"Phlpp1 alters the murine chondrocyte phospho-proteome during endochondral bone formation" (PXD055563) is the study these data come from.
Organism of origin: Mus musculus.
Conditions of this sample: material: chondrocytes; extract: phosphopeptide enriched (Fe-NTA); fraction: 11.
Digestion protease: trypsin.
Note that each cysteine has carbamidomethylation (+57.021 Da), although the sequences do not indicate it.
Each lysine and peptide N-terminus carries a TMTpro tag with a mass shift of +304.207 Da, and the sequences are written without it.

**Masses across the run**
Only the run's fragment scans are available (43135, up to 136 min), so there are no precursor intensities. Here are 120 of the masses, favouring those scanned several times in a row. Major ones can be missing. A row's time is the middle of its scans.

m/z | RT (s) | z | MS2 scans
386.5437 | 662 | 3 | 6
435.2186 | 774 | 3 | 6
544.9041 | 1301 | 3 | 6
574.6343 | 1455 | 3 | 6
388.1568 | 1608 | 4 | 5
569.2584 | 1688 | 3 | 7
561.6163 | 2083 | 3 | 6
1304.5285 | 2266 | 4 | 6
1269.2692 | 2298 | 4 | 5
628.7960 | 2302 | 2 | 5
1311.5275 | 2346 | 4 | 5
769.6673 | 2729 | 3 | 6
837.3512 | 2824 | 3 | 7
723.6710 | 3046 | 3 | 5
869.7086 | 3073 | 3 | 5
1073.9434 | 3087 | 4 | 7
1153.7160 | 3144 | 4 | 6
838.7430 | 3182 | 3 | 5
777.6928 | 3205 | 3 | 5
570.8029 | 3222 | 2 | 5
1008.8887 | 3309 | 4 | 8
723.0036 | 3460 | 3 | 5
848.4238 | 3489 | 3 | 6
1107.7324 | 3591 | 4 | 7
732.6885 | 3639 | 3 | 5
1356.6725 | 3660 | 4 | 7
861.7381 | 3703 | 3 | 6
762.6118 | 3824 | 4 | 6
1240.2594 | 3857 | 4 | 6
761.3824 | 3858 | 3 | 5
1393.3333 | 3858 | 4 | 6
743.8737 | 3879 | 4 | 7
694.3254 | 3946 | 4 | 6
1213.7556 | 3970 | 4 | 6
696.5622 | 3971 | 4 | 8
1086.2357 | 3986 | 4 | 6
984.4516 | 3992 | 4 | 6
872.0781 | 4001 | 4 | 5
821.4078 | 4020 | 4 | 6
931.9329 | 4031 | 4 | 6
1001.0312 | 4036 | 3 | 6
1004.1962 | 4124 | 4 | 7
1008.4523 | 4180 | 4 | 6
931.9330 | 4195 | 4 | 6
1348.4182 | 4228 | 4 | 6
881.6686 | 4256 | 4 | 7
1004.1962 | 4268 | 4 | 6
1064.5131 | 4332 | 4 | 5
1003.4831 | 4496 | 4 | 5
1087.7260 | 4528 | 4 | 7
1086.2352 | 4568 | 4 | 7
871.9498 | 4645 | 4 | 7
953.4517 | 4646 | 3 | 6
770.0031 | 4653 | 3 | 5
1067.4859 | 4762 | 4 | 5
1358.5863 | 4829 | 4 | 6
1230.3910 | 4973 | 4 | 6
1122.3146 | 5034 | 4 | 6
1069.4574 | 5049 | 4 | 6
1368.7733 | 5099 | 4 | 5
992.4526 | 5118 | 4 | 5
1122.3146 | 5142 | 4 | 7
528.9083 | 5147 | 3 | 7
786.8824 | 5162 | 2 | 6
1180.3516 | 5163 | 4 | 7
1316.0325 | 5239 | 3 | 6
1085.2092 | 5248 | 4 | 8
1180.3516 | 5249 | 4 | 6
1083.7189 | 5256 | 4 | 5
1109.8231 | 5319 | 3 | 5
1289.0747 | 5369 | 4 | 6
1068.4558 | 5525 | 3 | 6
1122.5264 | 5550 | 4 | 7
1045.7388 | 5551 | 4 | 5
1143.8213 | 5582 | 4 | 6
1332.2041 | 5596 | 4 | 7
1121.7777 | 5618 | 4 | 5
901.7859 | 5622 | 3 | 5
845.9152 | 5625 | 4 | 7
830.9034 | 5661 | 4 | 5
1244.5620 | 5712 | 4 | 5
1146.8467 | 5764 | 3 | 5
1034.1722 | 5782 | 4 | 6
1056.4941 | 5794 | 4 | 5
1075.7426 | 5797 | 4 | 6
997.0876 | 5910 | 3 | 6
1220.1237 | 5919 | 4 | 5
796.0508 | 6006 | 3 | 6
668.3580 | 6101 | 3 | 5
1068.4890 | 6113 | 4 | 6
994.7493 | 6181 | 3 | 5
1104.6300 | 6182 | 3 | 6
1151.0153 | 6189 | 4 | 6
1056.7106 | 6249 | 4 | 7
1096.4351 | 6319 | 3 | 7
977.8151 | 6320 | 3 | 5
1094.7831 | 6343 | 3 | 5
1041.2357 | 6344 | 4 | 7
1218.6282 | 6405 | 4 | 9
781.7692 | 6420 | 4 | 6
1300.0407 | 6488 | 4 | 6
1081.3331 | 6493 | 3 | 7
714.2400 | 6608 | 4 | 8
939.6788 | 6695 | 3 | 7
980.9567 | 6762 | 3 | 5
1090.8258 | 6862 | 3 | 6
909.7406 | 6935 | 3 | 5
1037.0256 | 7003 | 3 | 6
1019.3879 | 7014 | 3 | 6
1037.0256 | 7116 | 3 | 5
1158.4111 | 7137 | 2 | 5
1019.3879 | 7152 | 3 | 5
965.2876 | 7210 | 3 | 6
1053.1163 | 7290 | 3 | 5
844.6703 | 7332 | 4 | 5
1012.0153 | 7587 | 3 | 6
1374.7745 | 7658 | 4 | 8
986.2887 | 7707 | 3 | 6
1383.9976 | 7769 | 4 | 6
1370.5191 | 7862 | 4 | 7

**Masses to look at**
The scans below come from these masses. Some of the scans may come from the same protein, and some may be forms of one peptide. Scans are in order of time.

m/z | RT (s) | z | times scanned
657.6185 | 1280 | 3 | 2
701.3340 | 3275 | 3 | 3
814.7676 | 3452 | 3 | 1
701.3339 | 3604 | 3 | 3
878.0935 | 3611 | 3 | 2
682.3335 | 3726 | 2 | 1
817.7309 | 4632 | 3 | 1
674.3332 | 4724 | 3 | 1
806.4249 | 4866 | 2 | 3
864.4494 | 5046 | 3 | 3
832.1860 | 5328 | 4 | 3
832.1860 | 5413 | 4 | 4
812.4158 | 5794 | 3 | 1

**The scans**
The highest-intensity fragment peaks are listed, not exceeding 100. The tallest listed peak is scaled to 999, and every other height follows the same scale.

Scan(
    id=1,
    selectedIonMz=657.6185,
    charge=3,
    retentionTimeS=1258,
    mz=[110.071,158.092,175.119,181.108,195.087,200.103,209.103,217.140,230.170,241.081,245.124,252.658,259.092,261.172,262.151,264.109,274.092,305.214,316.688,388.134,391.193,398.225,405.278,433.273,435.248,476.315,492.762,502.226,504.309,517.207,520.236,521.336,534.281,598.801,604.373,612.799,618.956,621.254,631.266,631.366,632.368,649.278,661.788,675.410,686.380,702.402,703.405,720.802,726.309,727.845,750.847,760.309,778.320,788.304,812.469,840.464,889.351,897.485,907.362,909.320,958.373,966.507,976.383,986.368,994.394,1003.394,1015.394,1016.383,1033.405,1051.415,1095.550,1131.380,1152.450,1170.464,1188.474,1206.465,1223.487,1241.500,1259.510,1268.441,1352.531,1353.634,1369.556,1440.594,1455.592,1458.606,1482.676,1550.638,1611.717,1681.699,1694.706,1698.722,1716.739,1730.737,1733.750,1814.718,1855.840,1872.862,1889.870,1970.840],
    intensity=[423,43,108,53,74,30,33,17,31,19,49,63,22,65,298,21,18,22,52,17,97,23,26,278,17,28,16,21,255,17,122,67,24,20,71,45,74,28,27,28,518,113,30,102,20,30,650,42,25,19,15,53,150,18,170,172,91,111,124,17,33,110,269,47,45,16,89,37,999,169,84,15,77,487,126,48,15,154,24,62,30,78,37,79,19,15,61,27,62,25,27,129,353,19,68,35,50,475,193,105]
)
Ion assignments: 175.119 y1 | 262.151 y2 | 391.193 y3 | 520.236 y4 | 649.278 y5 | 778.320 y6 | 907.362 y7 | 1131.380 y9 | 1268.441 y10 | 433.273 b1 | 504.309 b2 | 632.368 b3 | 703.405 b4 | 840.464 b5 | 897.485 b6 | 661.788 b9 2+ | 726.309 b10 2+ | 158.092 y1-NH3 | 245.124 y2-NH3 | 502.226 y4-H2O | 631.266 y5-H2O | 760.309 y6-H2O | 889.351 y7-H2O | 976.383 y8-H3PO4 | 1033.405 y9-H3PO4 | 517.207 y9-H3PO4 2+ | 1170.464 y10-H3PO4 | 1241.500 y11-H3PO4 | 621.254 y11-H3PO4 2+ | 1369.556 y12-H3PO4 | 1440.594 y13-H3PO4 | 720.802 y13-H3PO4 2+ | 686.380 b4-NH3 | 966.507 b7-H3PO4 | 1095.550 b8-H3PO4 | 612.799 b9-H3PO4 2+ | 1353.634 b10-H3PO4 | 1482.676 b11-H3PO4 | 1611.717 b12-H3PO4 | 405.278 a1 | 476.315 a2 | 604.373 a3 | 675.410 a4 | 812.469 a5 | 1970.840 precursor | 181.108 AH-CO internal | 195.087 HG internal | 200.103 AQ internal | 209.103 AH internal | 241.081 EE-H2O internal | 259.092 EE internal | 388.134 EEE internal | 110.071 imm H | 305.214 tag ion
Candidate sequences: {"QAQAHGS[Phospho]EEEEESR": "99%"}
Source protein: DnaJ homolog subfamily C member 17 (Dnajc17, Q91WT4)

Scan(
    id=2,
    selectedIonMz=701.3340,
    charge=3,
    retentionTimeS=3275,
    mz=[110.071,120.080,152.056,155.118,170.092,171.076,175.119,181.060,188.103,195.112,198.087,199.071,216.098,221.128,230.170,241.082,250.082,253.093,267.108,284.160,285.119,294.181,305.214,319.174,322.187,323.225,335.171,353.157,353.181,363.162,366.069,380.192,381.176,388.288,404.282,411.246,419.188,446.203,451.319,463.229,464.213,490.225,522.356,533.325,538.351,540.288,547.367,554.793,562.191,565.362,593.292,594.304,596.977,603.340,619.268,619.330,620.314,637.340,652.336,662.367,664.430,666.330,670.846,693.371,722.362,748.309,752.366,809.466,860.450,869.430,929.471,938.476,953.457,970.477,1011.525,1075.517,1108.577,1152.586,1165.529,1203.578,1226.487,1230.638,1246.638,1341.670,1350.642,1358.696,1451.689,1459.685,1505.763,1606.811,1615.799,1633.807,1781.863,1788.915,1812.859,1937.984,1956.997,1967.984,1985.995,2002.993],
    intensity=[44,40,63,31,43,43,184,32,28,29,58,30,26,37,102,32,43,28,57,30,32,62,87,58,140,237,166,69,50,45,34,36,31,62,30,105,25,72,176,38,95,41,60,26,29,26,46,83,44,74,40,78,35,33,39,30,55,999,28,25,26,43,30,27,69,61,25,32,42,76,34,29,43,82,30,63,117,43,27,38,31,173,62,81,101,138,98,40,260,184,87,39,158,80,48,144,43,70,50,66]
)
Ion assignments: 175.119 y1 | 411.246 y3 | 540.288 y4 | 637.340 y5 | 319.174 y5 2+ | 752.366 y6 | 619.330 y5-H2O | 620.314 y5-NH3 | 463.229 PEHV internal | 464.213 TFQS internal | 110.071 imm H | 120.080 imm F | 305.214 tag ion
Candidate sequences: {"QSSLTFQSS[Phospho]DPEHVR": "30%", "QSSLTFQS[Phospho]SDPEHVR": "20%", "QSSLT[Phospho]FQSSDPEHVR": "20%", "QS[Phospho]SLTFQSSDPEHVR": "10%"}
The fragments leave the site open.
Source protein: Cordon-bleu protein-like 1 (Cobll1, Q3UMF0), if the peptide is right

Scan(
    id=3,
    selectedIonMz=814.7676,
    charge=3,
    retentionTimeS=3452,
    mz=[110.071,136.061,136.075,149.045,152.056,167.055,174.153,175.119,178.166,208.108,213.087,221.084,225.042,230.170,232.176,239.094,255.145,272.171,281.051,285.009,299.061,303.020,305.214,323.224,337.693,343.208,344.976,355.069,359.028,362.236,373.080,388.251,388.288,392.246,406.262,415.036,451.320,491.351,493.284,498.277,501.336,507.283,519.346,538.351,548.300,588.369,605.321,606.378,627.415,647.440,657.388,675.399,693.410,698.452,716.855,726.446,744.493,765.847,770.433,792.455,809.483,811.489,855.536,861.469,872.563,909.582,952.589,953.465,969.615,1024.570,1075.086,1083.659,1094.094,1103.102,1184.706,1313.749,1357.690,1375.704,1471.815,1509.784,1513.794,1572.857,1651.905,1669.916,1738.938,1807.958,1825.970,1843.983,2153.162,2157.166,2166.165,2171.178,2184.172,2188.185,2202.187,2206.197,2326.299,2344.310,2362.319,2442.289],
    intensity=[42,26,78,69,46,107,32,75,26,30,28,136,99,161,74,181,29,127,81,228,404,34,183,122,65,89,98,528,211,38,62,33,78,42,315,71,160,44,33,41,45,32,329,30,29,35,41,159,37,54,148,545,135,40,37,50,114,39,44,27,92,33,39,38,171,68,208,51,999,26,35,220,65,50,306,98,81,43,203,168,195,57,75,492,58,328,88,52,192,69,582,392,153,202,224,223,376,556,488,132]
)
Ion assignments: 175.119 y1 | 272.171 y2 | 343.208 y3 | 872.563 y5 | 969.615 y6 | 1083.659 y7 | 1184.706 y8 | 1313.749 y9 | 1471.815 y11 | 1572.857 y12 | 1669.916 y13 | 406.262 b1 | 519.346 b2 | 606.378 b3 | 255.145 y2-NH3 | 855.536 y5-NH3 | 952.589 y6-NH3 | 1651.905 y13-H2O | 1738.938 y14-H3PO4 | 1825.970 y15-H3PO4 | 501.336 b2-H2O | 588.369 b3-H2O | 675.399 b4-H3PO4 | 953.465 b6-H2O | 1375.704 b11-H3PO4 | 491.351 a2 | 2442.289 precursor | 627.415 PPK internal | 698.452 PPKA internal | 305.214 tag ion
Candidate sequences: {"TLSS[Phospho]PTGTETNPPKAPR": "95%"}
Source protein: Cordon-bleu protein-like 1 (Cobll1, Q3UMF0)

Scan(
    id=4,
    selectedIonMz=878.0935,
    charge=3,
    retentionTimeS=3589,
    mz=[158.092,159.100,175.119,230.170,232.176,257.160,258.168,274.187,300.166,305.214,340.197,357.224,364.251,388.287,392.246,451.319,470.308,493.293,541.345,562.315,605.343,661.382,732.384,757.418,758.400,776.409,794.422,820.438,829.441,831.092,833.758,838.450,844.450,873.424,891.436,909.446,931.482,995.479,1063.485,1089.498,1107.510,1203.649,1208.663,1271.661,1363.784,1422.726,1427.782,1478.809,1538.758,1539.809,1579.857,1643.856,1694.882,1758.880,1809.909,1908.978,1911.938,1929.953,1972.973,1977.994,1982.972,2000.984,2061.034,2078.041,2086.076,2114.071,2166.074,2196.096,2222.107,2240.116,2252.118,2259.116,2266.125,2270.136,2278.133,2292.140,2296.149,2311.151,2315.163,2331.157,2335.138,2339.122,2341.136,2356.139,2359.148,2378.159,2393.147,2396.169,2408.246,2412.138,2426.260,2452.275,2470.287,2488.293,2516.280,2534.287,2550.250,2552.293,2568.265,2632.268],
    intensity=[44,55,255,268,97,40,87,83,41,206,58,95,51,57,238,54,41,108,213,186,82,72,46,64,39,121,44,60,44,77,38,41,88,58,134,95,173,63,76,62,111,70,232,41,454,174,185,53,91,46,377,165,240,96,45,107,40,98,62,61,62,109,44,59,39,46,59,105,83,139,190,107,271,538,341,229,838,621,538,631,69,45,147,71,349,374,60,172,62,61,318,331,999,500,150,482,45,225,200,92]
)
Ion assignments: 175.119 y1 | 274.187 y2 | 605.343 y5 | 995.479 y9 | 1427.782 y10 | 1643.856 y12 | 1758.880 y13 | 1972.973 y15 | 392.246 b1 | 493.293 b2 | 158.092 y1-NH3 | 257.160 y2-NH3 | 357.224 y3-CH4SO | 470.308 y4-CH4SO | 541.345 y5-CH4SO | 757.418 y7-CH4SO | 844.450 y8-CH4SO | 931.482 y9-CH4SO | 1363.784 y10-CH4SO | 1478.809 y11-CH4SO | 1579.857 y12-CH4SO | 1694.882 y13-CH4SO | 1809.909 y14-CH4SO | 1908.978 y15-CH4SO | 562.315 b3-H3PO4 | 661.382 b4-H3PO4 | 776.409 b5-H3PO4 | 891.436 b6-H3PO4 | 1107.510 b8-H3PO4 | 1539.809 b9-H3PO4 | 1929.953 b13-H3PO4 | 2000.984 b14-H3PO4 | 2114.071 b15-H3PO4 | 364.251 a1 | 2632.268 precursor | 305.214 tag ion
Candidate sequences: {"STS[Phospho]VDDTDKSSSEAIM[Oxidation]VR": "85%"}
Source protein: Cordon-bleu protein-like 1 (Cobll1, Q3UMF0)

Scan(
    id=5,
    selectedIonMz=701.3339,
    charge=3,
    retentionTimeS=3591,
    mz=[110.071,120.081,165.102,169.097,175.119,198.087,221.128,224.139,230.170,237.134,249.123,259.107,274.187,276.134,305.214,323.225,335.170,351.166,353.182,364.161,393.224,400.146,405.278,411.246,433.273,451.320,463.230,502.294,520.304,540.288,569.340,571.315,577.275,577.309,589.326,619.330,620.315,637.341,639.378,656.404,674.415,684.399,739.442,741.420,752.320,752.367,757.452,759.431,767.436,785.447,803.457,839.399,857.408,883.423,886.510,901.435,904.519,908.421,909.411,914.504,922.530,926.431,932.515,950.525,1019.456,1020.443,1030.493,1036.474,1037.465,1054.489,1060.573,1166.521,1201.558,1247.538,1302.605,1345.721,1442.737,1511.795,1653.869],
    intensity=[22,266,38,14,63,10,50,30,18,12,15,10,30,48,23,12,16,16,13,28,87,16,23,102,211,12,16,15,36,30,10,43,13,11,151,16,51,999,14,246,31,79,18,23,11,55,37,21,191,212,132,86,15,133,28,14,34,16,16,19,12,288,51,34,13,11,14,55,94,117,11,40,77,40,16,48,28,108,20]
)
Ion assignments: 175.119 y1 | 274.187 y2 | 411.246 y3 | 540.288 y4 | 637.341 y5 | 752.367 y6 | 839.399 y7 | 926.431 y8 | 1054.489 y9 | 1201.558 y10 | 1302.605 y11 | 433.273 b1 | 520.304 b2 | 901.435 b5 | 619.330 y5-H2O | 620.315 y5-NH3 | 908.421 y8-H2O | 909.411 y8-NH3 | 1036.474 y9-H2O | 1037.465 y9-NH3 | 502.294 b2-H2O | 589.326 b3-H3PO4 | 803.457 b5-H3PO4 | 883.423 b5-H2O | 950.525 b6-H3PO4 | 1030.493 b6-H2O | 405.278 a1 | 221.128 TF-CO internal | 237.134 HV internal | 249.123 TF internal | 276.134 FQ internal | 364.161 PEH internal | 463.230 PEHV internal | 110.071 imm H | 120.081 imm F | 305.214 tag ion
Candidate sequences: {"QSS[Phospho]LTFQSSDPEHVR": "95%"}
Source protein: Cordon-bleu protein-like 1 (Cobll1, Q3UMF0)

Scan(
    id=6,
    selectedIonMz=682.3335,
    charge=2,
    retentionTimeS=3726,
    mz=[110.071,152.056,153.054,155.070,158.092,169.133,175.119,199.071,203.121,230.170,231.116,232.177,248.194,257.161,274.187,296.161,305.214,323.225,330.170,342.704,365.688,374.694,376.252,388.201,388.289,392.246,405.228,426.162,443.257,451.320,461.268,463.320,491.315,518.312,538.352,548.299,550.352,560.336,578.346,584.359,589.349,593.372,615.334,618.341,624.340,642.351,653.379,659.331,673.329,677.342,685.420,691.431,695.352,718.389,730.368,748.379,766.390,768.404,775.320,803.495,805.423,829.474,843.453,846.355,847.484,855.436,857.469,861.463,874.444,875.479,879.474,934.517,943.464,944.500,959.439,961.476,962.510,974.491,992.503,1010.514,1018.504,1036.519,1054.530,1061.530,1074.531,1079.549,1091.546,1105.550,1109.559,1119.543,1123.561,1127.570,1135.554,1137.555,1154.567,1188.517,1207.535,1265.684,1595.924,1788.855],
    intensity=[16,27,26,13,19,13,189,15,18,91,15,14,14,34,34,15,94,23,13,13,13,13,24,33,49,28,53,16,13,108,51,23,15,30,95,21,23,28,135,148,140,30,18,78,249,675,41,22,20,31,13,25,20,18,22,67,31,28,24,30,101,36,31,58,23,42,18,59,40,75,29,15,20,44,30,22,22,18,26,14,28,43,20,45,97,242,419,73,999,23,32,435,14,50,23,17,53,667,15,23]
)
Relative to scan 4, the neutral mass is about 1268.61 Da lighter. Shared peaks include that scan's b1, y1 and y2.
Ion assignments: 175.119 y1 | 274.187 y2 | 405.228 y3 | 518.312 y4 | 589.349 y5 | 718.389 y6 | 805.423 y7 | 392.246 b1 | 775.320 b4 | 846.355 b5 | 959.439 b6 | 158.092 y1-NH3 | 257.161 y2-NH3 | 388.201 y3-NH3 | 874.444 y8-H3PO4 | 461.268 b2-H3PO4 | 548.299 b3-H3PO4 | 677.342 b4-H3PO4 | 748.379 b5-H3PO4 | 861.463 b6-H3PO4 | 992.503 b7-H3PO4 | 673.329 precursor-H2O 2+ | 305.214 tag ion
Candidate sequences: {"SS[Phospho]SEAIMVR": "98%"}
Source protein: Cordon-bleu protein-like 1 (Cobll1, Q3UMF0)

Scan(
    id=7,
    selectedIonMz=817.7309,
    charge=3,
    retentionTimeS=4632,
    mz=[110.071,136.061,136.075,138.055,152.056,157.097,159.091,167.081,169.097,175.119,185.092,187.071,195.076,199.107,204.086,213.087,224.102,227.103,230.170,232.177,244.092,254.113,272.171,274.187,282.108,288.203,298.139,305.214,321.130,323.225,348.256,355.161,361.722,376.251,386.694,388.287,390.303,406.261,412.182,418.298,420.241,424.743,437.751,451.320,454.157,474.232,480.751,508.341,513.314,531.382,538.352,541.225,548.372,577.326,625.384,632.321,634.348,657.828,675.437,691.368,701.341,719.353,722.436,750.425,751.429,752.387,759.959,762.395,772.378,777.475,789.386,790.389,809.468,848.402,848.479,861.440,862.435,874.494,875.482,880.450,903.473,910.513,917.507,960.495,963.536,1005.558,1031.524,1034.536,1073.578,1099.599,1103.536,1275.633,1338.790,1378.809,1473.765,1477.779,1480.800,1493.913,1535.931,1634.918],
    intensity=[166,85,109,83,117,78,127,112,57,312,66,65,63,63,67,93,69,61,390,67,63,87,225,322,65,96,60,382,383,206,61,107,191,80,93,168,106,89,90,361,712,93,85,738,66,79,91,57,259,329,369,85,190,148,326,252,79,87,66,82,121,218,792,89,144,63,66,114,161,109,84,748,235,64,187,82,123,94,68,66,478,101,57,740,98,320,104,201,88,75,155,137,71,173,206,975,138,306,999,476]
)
Ion assignments: 451.320 y1 | 538.352 y2 | 625.384 y3 | 722.436 y4 | 361.722 y4 2+ | 809.468 y5 | 910.513 y6 | 420.241 b1 | 632.321 b3 | 719.353 b4 | 790.389 b5 | 903.473 b6 | 960.495 b7 | 1073.578 b8 | 861.440 y15-H3PO4 2+ | 701.341 b4-H2O | 772.378 b5-H2O | 762.395 a5 | 875.482 a6 | 305.214 tag ion
Candidate sequences: {"DPDSALGIS[Phospho]DGETSPSSK": "95%"}
Source protein: Cordon-bleu protein-like 1 (Cobll1, Q3UMF0)

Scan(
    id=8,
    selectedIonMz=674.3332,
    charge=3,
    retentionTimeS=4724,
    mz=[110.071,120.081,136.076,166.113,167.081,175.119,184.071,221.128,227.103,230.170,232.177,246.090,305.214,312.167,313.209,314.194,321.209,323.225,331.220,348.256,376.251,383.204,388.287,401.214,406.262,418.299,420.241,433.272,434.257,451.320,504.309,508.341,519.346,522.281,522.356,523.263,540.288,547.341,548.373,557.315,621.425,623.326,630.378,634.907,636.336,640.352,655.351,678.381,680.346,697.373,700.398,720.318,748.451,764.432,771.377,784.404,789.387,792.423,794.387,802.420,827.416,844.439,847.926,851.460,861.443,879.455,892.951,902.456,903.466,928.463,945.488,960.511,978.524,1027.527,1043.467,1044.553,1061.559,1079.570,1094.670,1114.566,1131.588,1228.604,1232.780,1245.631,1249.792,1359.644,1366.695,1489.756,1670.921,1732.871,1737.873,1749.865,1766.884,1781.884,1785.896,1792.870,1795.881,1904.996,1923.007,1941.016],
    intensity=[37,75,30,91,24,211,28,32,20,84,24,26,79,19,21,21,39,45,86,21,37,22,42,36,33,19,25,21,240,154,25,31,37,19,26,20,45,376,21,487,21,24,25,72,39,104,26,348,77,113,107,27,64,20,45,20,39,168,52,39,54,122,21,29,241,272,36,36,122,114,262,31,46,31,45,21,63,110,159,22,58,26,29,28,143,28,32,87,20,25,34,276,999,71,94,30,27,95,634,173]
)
Ion assignments: 175.119 y1 | 331.220 y2 | 166.113 y2 2+ | 557.315 y4 | 1043.467 y8 | 434.257 b1 | 547.341 b2 | 678.381 b3 | 792.423 b4 | 879.455 b5 | 978.524 b6 | 1079.570 b7 | 313.209 y2-H2O | 314.194 y2-NH3 | 540.288 y4-NH3 | 640.352 y5-H3PO4 | 720.318 y5-H2O | 697.373 y6-H3PO4 | 844.439 y7-H3PO4 | 945.488 y8-H3PO4 | 1044.553 y9-H3PO4 | 1131.588 y10-H3PO4 | 1245.631 y11-H3PO4 | 1489.756 y13-H3PO4 | 861.443 b5-H2O | 960.511 b6-H2O | 1061.559 b7-H2O | 1366.695 b10-H3PO4 | 406.262 a1 | 519.346 a2 | 764.432 a4 | 851.460 a5 | 227.103 PE internal | 246.090 MN internal | 383.204 PER internal | 120.081 imm F | 305.214 tag ion
Candidate sequences: {"EIMNSVTFGT[Phospho]PERR": "99%"}
Source protein: Transcription factor SOX-6 (Sox6, P40645)

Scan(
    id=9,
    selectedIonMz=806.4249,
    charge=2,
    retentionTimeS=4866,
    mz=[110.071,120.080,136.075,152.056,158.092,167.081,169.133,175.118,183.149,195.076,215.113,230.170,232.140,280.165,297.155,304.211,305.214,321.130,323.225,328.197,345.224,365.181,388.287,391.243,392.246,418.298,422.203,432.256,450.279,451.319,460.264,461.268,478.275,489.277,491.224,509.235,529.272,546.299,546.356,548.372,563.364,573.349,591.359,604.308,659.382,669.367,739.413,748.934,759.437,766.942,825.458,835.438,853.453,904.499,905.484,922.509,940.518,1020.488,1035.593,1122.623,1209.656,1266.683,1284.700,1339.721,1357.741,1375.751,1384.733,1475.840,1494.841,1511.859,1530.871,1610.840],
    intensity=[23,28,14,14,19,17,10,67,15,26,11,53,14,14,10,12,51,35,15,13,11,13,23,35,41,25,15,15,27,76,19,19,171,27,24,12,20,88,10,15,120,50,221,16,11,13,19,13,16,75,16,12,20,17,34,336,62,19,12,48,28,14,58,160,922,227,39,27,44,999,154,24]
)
Ion assignments: 175.118 y1 | 232.140 y2 | 345.224 y3 | 432.256 y4 | 489.277 y5 | 546.299 y6 | 659.382 y7 | 1020.488 y10 | 392.246 b1 | 158.092 y1-NH3 | 215.113 y2-NH3 | 328.197 y3-NH3 | 529.272 y6-NH3 | 739.413 y8-NH3 | 825.458 y9-H3PO4 | 922.509 y10-H3PO4 | 1035.593 y11-H3PO4 | 1122.623 y12-H3PO4 | 461.268 b2-H2O | 305.214 tag ion
Candidate sequences: {"SSIPS[Phospho]PIGGSLGR": "98%"}
Source protein: Transcription factor SOX-6 (Sox6, P40645)

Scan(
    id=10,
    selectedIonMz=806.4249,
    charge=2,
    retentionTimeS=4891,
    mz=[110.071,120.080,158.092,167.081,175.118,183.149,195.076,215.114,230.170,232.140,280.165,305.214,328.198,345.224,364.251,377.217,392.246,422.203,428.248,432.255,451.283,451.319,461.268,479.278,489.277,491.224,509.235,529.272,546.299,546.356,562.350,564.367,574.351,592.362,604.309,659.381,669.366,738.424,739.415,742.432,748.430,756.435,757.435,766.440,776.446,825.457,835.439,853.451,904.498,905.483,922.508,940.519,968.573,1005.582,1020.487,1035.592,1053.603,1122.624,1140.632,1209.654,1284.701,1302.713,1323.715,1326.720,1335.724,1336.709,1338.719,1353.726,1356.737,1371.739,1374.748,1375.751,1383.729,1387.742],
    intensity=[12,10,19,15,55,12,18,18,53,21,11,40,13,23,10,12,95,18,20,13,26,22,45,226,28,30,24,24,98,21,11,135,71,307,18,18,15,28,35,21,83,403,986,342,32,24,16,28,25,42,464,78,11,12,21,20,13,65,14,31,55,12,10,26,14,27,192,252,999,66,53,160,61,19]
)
The same precursor as scan 9 and at about the same time. Shared peaks include scan 9's y1, y2, y3, y4, y5, y6, y7 and y10.
Ion assignments: 175.118 y1 | 232.140 y2 | 345.224 y3 | 432.255 y4 | 489.277 y5 | 546.299 y6 | 659.381 y7 | 756.435 y8 | 1020.487 y10 | 392.246 b1 | 479.278 b2 | 592.362 b3 | 158.092 y1-NH3 | 215.114 y2-NH3 | 328.198 y3-NH3 | 529.272 y6-NH3 | 738.424 y8-H2O | 739.415 y8-NH3 | 825.457 y9-H3PO4 | 922.508 y10-H3PO4 | 1035.592 y11-H3PO4 | 1122.624 y12-H3PO4 | 461.268 b2-H2O | 574.351 b3-H2O | 968.573 b7-H3PO4 | 364.251 a1 | 451.283 a2 | 564.367 a3 | 757.435 precursor-H3PO4 2+ | 305.214 tag ion
Candidate sequences: {"SSIPS[Phospho]PIGGSLGR": "99%"}
Source protein: Transcription factor SOX-6 (Sox6, P40645)

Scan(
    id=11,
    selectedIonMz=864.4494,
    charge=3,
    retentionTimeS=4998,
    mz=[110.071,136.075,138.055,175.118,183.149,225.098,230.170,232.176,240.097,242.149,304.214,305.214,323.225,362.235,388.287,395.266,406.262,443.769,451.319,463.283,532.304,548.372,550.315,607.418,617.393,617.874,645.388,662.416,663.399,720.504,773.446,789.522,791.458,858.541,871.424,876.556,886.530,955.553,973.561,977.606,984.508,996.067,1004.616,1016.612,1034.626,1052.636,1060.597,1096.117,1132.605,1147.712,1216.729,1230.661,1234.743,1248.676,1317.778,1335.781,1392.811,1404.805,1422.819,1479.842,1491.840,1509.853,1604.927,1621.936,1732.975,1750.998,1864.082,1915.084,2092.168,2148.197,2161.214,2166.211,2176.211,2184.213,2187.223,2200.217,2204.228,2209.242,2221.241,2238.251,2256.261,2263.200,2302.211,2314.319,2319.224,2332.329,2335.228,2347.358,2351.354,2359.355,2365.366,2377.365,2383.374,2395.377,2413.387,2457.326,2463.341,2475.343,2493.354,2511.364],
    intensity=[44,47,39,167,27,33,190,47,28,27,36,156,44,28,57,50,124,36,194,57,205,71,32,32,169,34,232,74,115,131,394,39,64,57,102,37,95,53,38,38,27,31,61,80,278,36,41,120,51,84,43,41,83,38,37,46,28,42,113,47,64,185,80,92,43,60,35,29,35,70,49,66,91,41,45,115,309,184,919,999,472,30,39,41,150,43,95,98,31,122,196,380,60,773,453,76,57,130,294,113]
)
Ion assignments: 175.118 y1 | 607.418 y2 | 304.214 y2 2+ | 720.504 y3 | 1132.605 y7 | 406.262 b1 | 463.283 b2 | 871.424 b5 | 984.508 b6 | 789.522 y4-H3PO4 | 395.266 y4-H3PO4 2+ | 876.556 y5-H3PO4 | 977.606 y6-H3PO4 | 1034.626 y7-H3PO4 | 1147.712 y8-H3PO4 | 1234.743 y9-H3PO4 | 617.874 y9-H3PO4 2+ | 1335.781 y10-H3PO4 | 1422.819 y11-H3PO4 | 1509.853 y12-H3PO4 | 1750.998 y14-H3PO4 | 1864.082 y15-H3PO4 | 532.304 b3-H3PO4 | 645.388 b4-H3PO4 | 773.446 b5-H3PO4 | 886.530 b6-H3PO4 | 973.561 b7-H3PO4 | 1060.597 b8-H3PO4 | 1248.676 b10-H3PO4 | 2319.224 b17-H3PO4 | 305.214 tag ion
Candidate sequences: {"TGS[Phospho]LQLSSTSIGTSS[Phospho]LKR": "95%"}
Source protein: Cordon-bleu protein-like 1 (Cobll1, Q3UMF0)

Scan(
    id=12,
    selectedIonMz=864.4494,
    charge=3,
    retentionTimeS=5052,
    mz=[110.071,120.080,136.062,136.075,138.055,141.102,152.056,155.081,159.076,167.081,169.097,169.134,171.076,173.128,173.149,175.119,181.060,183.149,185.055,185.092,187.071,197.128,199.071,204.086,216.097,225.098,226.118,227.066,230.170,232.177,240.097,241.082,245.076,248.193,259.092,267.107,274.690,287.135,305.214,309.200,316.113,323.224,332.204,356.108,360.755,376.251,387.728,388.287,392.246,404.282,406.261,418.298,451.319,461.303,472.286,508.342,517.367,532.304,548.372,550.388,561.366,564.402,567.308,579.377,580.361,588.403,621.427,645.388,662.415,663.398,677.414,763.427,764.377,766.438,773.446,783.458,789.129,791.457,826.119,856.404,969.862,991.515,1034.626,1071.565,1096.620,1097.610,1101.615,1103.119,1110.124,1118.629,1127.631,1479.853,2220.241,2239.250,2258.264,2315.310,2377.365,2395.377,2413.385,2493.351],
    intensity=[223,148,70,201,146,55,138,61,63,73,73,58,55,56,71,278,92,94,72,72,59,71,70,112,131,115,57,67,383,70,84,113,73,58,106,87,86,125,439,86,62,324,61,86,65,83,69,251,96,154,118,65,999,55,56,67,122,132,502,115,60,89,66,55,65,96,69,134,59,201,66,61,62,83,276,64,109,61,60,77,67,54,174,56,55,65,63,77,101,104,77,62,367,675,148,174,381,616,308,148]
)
Ion assignments: 175.119 y1 | 360.755 y3 2+ | 406.261 b1 | 663.398 b4 | 791.457 b5 | 1034.626 y7-H3PO4 | 532.304 b3-H2O | 645.388 b4-H2O | 773.446 b5-H2O | 305.214 tag ion
Candidate sequences: {"TGSLQLS[Phospho]STSIGTS[Phospho]SLKR": "15%", "TGSLQLS[Phospho]STSIGTSS[Phospho]LKR": "10%", "TGSLQLS[Phospho]STSIGT[Phospho]SSLKR": "10%", "TGSLQLS[Phospho]S[Phospho]TSIGTSSLKR": "10%"}
The fragments leave the site open.
Source protein: Cordon-bleu protein-like 1 (Cobll1, Q3UMF0), if the peptide is right

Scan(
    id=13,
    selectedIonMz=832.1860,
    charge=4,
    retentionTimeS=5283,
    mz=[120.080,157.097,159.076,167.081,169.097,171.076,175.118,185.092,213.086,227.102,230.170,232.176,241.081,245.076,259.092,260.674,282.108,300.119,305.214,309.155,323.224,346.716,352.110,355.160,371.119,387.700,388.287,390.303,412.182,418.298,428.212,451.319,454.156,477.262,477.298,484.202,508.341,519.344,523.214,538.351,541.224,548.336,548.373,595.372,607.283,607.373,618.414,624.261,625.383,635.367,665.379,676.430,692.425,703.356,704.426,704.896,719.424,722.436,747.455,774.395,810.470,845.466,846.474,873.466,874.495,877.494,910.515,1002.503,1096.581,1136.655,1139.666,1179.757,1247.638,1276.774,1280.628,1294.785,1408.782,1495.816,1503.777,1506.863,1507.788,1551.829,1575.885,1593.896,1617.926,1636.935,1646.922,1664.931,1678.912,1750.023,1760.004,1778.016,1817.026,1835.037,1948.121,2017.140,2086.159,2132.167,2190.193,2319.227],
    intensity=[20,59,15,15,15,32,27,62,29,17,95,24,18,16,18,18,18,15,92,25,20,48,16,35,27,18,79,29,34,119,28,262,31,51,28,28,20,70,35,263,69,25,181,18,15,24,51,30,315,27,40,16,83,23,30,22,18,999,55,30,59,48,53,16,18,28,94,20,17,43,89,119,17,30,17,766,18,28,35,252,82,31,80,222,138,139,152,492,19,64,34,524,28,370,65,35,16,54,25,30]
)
Relative to scan 7, the neutral mass is about 874.54 Da heavier. The peaks in common include that scan's y1, y2, y3, y4 and y6. Shifted by that mass: scan 7's b1 to 1294.785 (b6 here), b3 to 1506.863 (b8 here), b4 to 1593.896 (b9 here), b5 to 1664.931 (b10 here), b6 to 1778.016 (b11 here).
Ion assignments: 451.319 y1 | 538.351 y2 | 625.383 y3 | 722.436 y4 | 910.515 y6 | 1096.581 y8 | 418.298 b1 | 519.344 b2 | 618.414 b3 | 747.455 b4 | 1179.757 b5 | 1294.785 b6 | 1506.863 b8 | 1593.896 b9 | 1664.931 b10 | 1778.016 b11 | 1835.037 b12 | 1948.121 b13 | 260.674 y2-H2O 2+ | 607.373 y3-H2O | 704.426 y4-H2O | 1280.628 y10-H3PO4 | 1276.774 b6-H2O | 1575.885 b9-H2O | 1646.922 b10-H2O | 1760.004 b11-H2O | 1817.026 b12-H2O | 2017.140 b14-H3PO4 | 2132.167 b15-H3PO4 | 390.303 a1 | 1636.935 a10 | 1750.023 a11 | 157.097 SP-CO internal | 159.076 SA internal | 167.081 SP-H2O internal | 185.092 SP internal | 213.086 DP internal | 282.108 PDS-H2O internal | 300.119 PDS internal | 548.336 KD internal | 305.214 tag ion
Candidate sequences: {"ITVEKDPDSALGIS[Phospho]DGETSPSSK": "98%"}
Source protein: Cordon-bleu protein-like 1 (Cobll1, Q3UMF0)

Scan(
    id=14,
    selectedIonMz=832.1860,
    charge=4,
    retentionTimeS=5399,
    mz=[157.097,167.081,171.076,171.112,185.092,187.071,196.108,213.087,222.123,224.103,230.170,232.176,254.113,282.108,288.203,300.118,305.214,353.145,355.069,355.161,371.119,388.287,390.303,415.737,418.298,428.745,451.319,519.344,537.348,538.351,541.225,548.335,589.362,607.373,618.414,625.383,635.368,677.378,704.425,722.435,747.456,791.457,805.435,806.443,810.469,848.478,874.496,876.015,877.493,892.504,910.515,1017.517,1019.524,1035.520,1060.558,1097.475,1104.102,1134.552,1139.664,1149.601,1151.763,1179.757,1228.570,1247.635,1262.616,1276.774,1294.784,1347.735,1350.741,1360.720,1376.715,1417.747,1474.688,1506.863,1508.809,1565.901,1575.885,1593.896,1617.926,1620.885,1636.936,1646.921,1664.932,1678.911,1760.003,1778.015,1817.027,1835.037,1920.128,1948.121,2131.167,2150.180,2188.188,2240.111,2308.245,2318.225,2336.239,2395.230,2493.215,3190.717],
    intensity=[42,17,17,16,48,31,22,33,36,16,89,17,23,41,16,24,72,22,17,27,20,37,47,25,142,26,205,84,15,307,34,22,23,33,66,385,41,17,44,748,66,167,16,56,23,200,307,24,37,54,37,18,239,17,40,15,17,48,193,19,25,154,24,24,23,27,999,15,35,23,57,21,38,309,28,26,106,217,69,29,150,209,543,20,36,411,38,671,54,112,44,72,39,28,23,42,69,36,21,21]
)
The same precursor as scan 13, but 2 min later. A modification may sit on another residue here, which would move the fragments between the two sites. Shared peaks include scan 13's b10, b11, b12, b13, y1, y2, y3 and y4.
Ion assignments: 451.319 y1 | 538.351 y2 | 625.383 y3 | 722.435 y4 | 418.298 b1 | 519.344 b2 | 618.414 b3 | 747.456 b4 | 1179.757 b5 | 1294.784 b6 | 1506.863 b8 | 1593.896 b9 | 1664.932 b10 | 1778.015 b11 | 1835.037 b12 | 1948.121 b13 | 2150.180 b15 | 1104.102 b16 2+ | 2336.239 b17 | 607.373 y3-H2O | 704.425 y4-H2O | 791.457 y5-H3PO4 | 892.504 y6-H3PO4 | 1276.774 b6-H2O | 1575.885 b9-H2O | 1646.921 b10-H2O | 1760.003 b11-H2O | 1817.027 b12-H2O | 2318.225 b17-H2O | 390.303 a1 | 1151.763 a5 | 1565.901 a9 | 1636.936 a10 | 1920.128 a13 | 2308.245 a17 | 157.097 PS-CO internal | 167.081 PS-H2O internal | 171.112 LG internal | 185.092 PS internal | 187.071 GE internal | 213.087 DP internal | 282.108 PDS-H2O internal | 300.118 PDS internal | 548.335 KD internal | 677.378 EKD internal | 305.214 tag ion
Candidate sequences: {"ITVEKDPDSALGISDGETS[Phospho]PSSK": "95%"}
Source protein: Cordon-bleu protein-like 1 (Cobll1, Q3UMF0)

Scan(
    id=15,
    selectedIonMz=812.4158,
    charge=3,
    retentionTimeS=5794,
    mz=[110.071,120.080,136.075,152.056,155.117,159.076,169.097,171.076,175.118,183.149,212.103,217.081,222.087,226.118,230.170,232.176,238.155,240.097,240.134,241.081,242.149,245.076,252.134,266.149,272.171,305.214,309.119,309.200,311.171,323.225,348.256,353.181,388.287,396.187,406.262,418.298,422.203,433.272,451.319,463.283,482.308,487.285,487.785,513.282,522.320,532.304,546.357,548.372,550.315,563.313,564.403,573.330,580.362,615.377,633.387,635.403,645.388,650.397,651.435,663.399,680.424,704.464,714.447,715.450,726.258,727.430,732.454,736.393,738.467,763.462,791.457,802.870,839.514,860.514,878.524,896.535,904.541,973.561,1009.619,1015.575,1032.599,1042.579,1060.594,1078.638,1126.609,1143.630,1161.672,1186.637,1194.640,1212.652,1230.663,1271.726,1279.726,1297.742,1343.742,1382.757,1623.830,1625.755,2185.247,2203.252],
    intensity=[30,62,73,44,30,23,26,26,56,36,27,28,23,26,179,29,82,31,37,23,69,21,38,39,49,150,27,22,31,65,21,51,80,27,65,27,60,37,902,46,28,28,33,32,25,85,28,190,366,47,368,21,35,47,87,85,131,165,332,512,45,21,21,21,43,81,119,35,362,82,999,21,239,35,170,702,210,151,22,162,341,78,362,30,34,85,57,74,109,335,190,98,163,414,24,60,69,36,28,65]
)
Relative to scan 11, the neutral mass is about 156.10 Da lighter. Recurring here: that scan's b1 and b2. Moved by the same mass: that scan's y2 to 451.319 (y1 here), y3 to 564.403 (y2 here).
Ion assignments: 451.319 y1 | 564.403 y2 | 651.435 y3 | 738.467 y4 | 839.514 y5 | 896.535 y6 | 1009.619 y7 | 406.262 b1 | 463.283 b2 | 550.315 b3 | 663.399 b4 | 791.457 b5 | 904.541 b6 | 878.524 y6-H2O | 1078.638 y8-H3PO4 | 532.304 b3-H2O | 645.388 b4-H2O | 973.561 b7-H3PO4 | 1060.594 b8-H3PO4 | 522.320 a3 | 635.403 a4 | 763.462 a5 | 159.076 GT internal | 242.149 LQ internal | 305.214 tag ion
Candidate sequences: {"TGSLQLS[Phospho]STS[Phospho]IGTSSLK": "85%", "TGSLQLS[Phospho]ST[Phospho]SIGTSSLK": "5%"}
The fragments leave the site open.
Source protein: Cordon-bleu protein-like 1 (Cobll1, Q3UMF0)

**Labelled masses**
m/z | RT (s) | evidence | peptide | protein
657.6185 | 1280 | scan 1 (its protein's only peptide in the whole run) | QAQAHGS[Phospho]EEEEESR | Dnajc17 (rests on one peptide)
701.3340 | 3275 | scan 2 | QSSLTFQSS[Phospho]DPEHVR (only a guess) | Cobll1, if the peptide is right
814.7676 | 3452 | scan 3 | TLSS[Phospho]PTGTETNPPKAPR | Cobll1
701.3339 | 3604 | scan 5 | QSS[Phospho]LTFQSSDPEHVR | Cobll1
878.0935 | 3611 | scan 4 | STS[Phospho]VDDTDKSSSEAIM[Oxidation]VR | Cobll1
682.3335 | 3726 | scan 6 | SS[Phospho]SEAIMVR | Cobll1
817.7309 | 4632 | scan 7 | DPDSALGIS[Phospho]DGETSPSSK | Cobll1
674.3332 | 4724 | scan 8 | EIMNSVTFGT[Phospho]PERR | Sox6
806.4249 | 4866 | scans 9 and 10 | SSIPS[Phospho]PIGGSLGR | Sox6
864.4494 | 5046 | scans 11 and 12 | TGS[Phospho]LQLSSTSIGTSS[Phospho]LKR | Cobll1
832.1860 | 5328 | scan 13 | ITVEKDPDSALGIS[Phospho]DGETSPSSK | Cobll1
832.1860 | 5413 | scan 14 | ITVEKDPDSALGISDGETS[Phospho]PSSK | Cobll1
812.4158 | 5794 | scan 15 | TGSLQLS[Phospho]STS[Phospho]IGTSSLK (site uncertain) | Cobll1

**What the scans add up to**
- Scans 3, 4, 5, 6, 7, 11, 13, 14 and 15: 8 peptides of Cordon-bleu protein-like 1 (Cobll1, Q3UMF0). These scans cover residues 364-399, 533-555, 894-910 and 1213-1227 of its 1273 residues. Scans 2 and 12 may belong here too.
- Scans 8, 9 and 10: 2 peptides of Transcription factor SOX-6 (Sox6, P40645). These scans cover residues 110-123 and 462-474 of its 827 residues.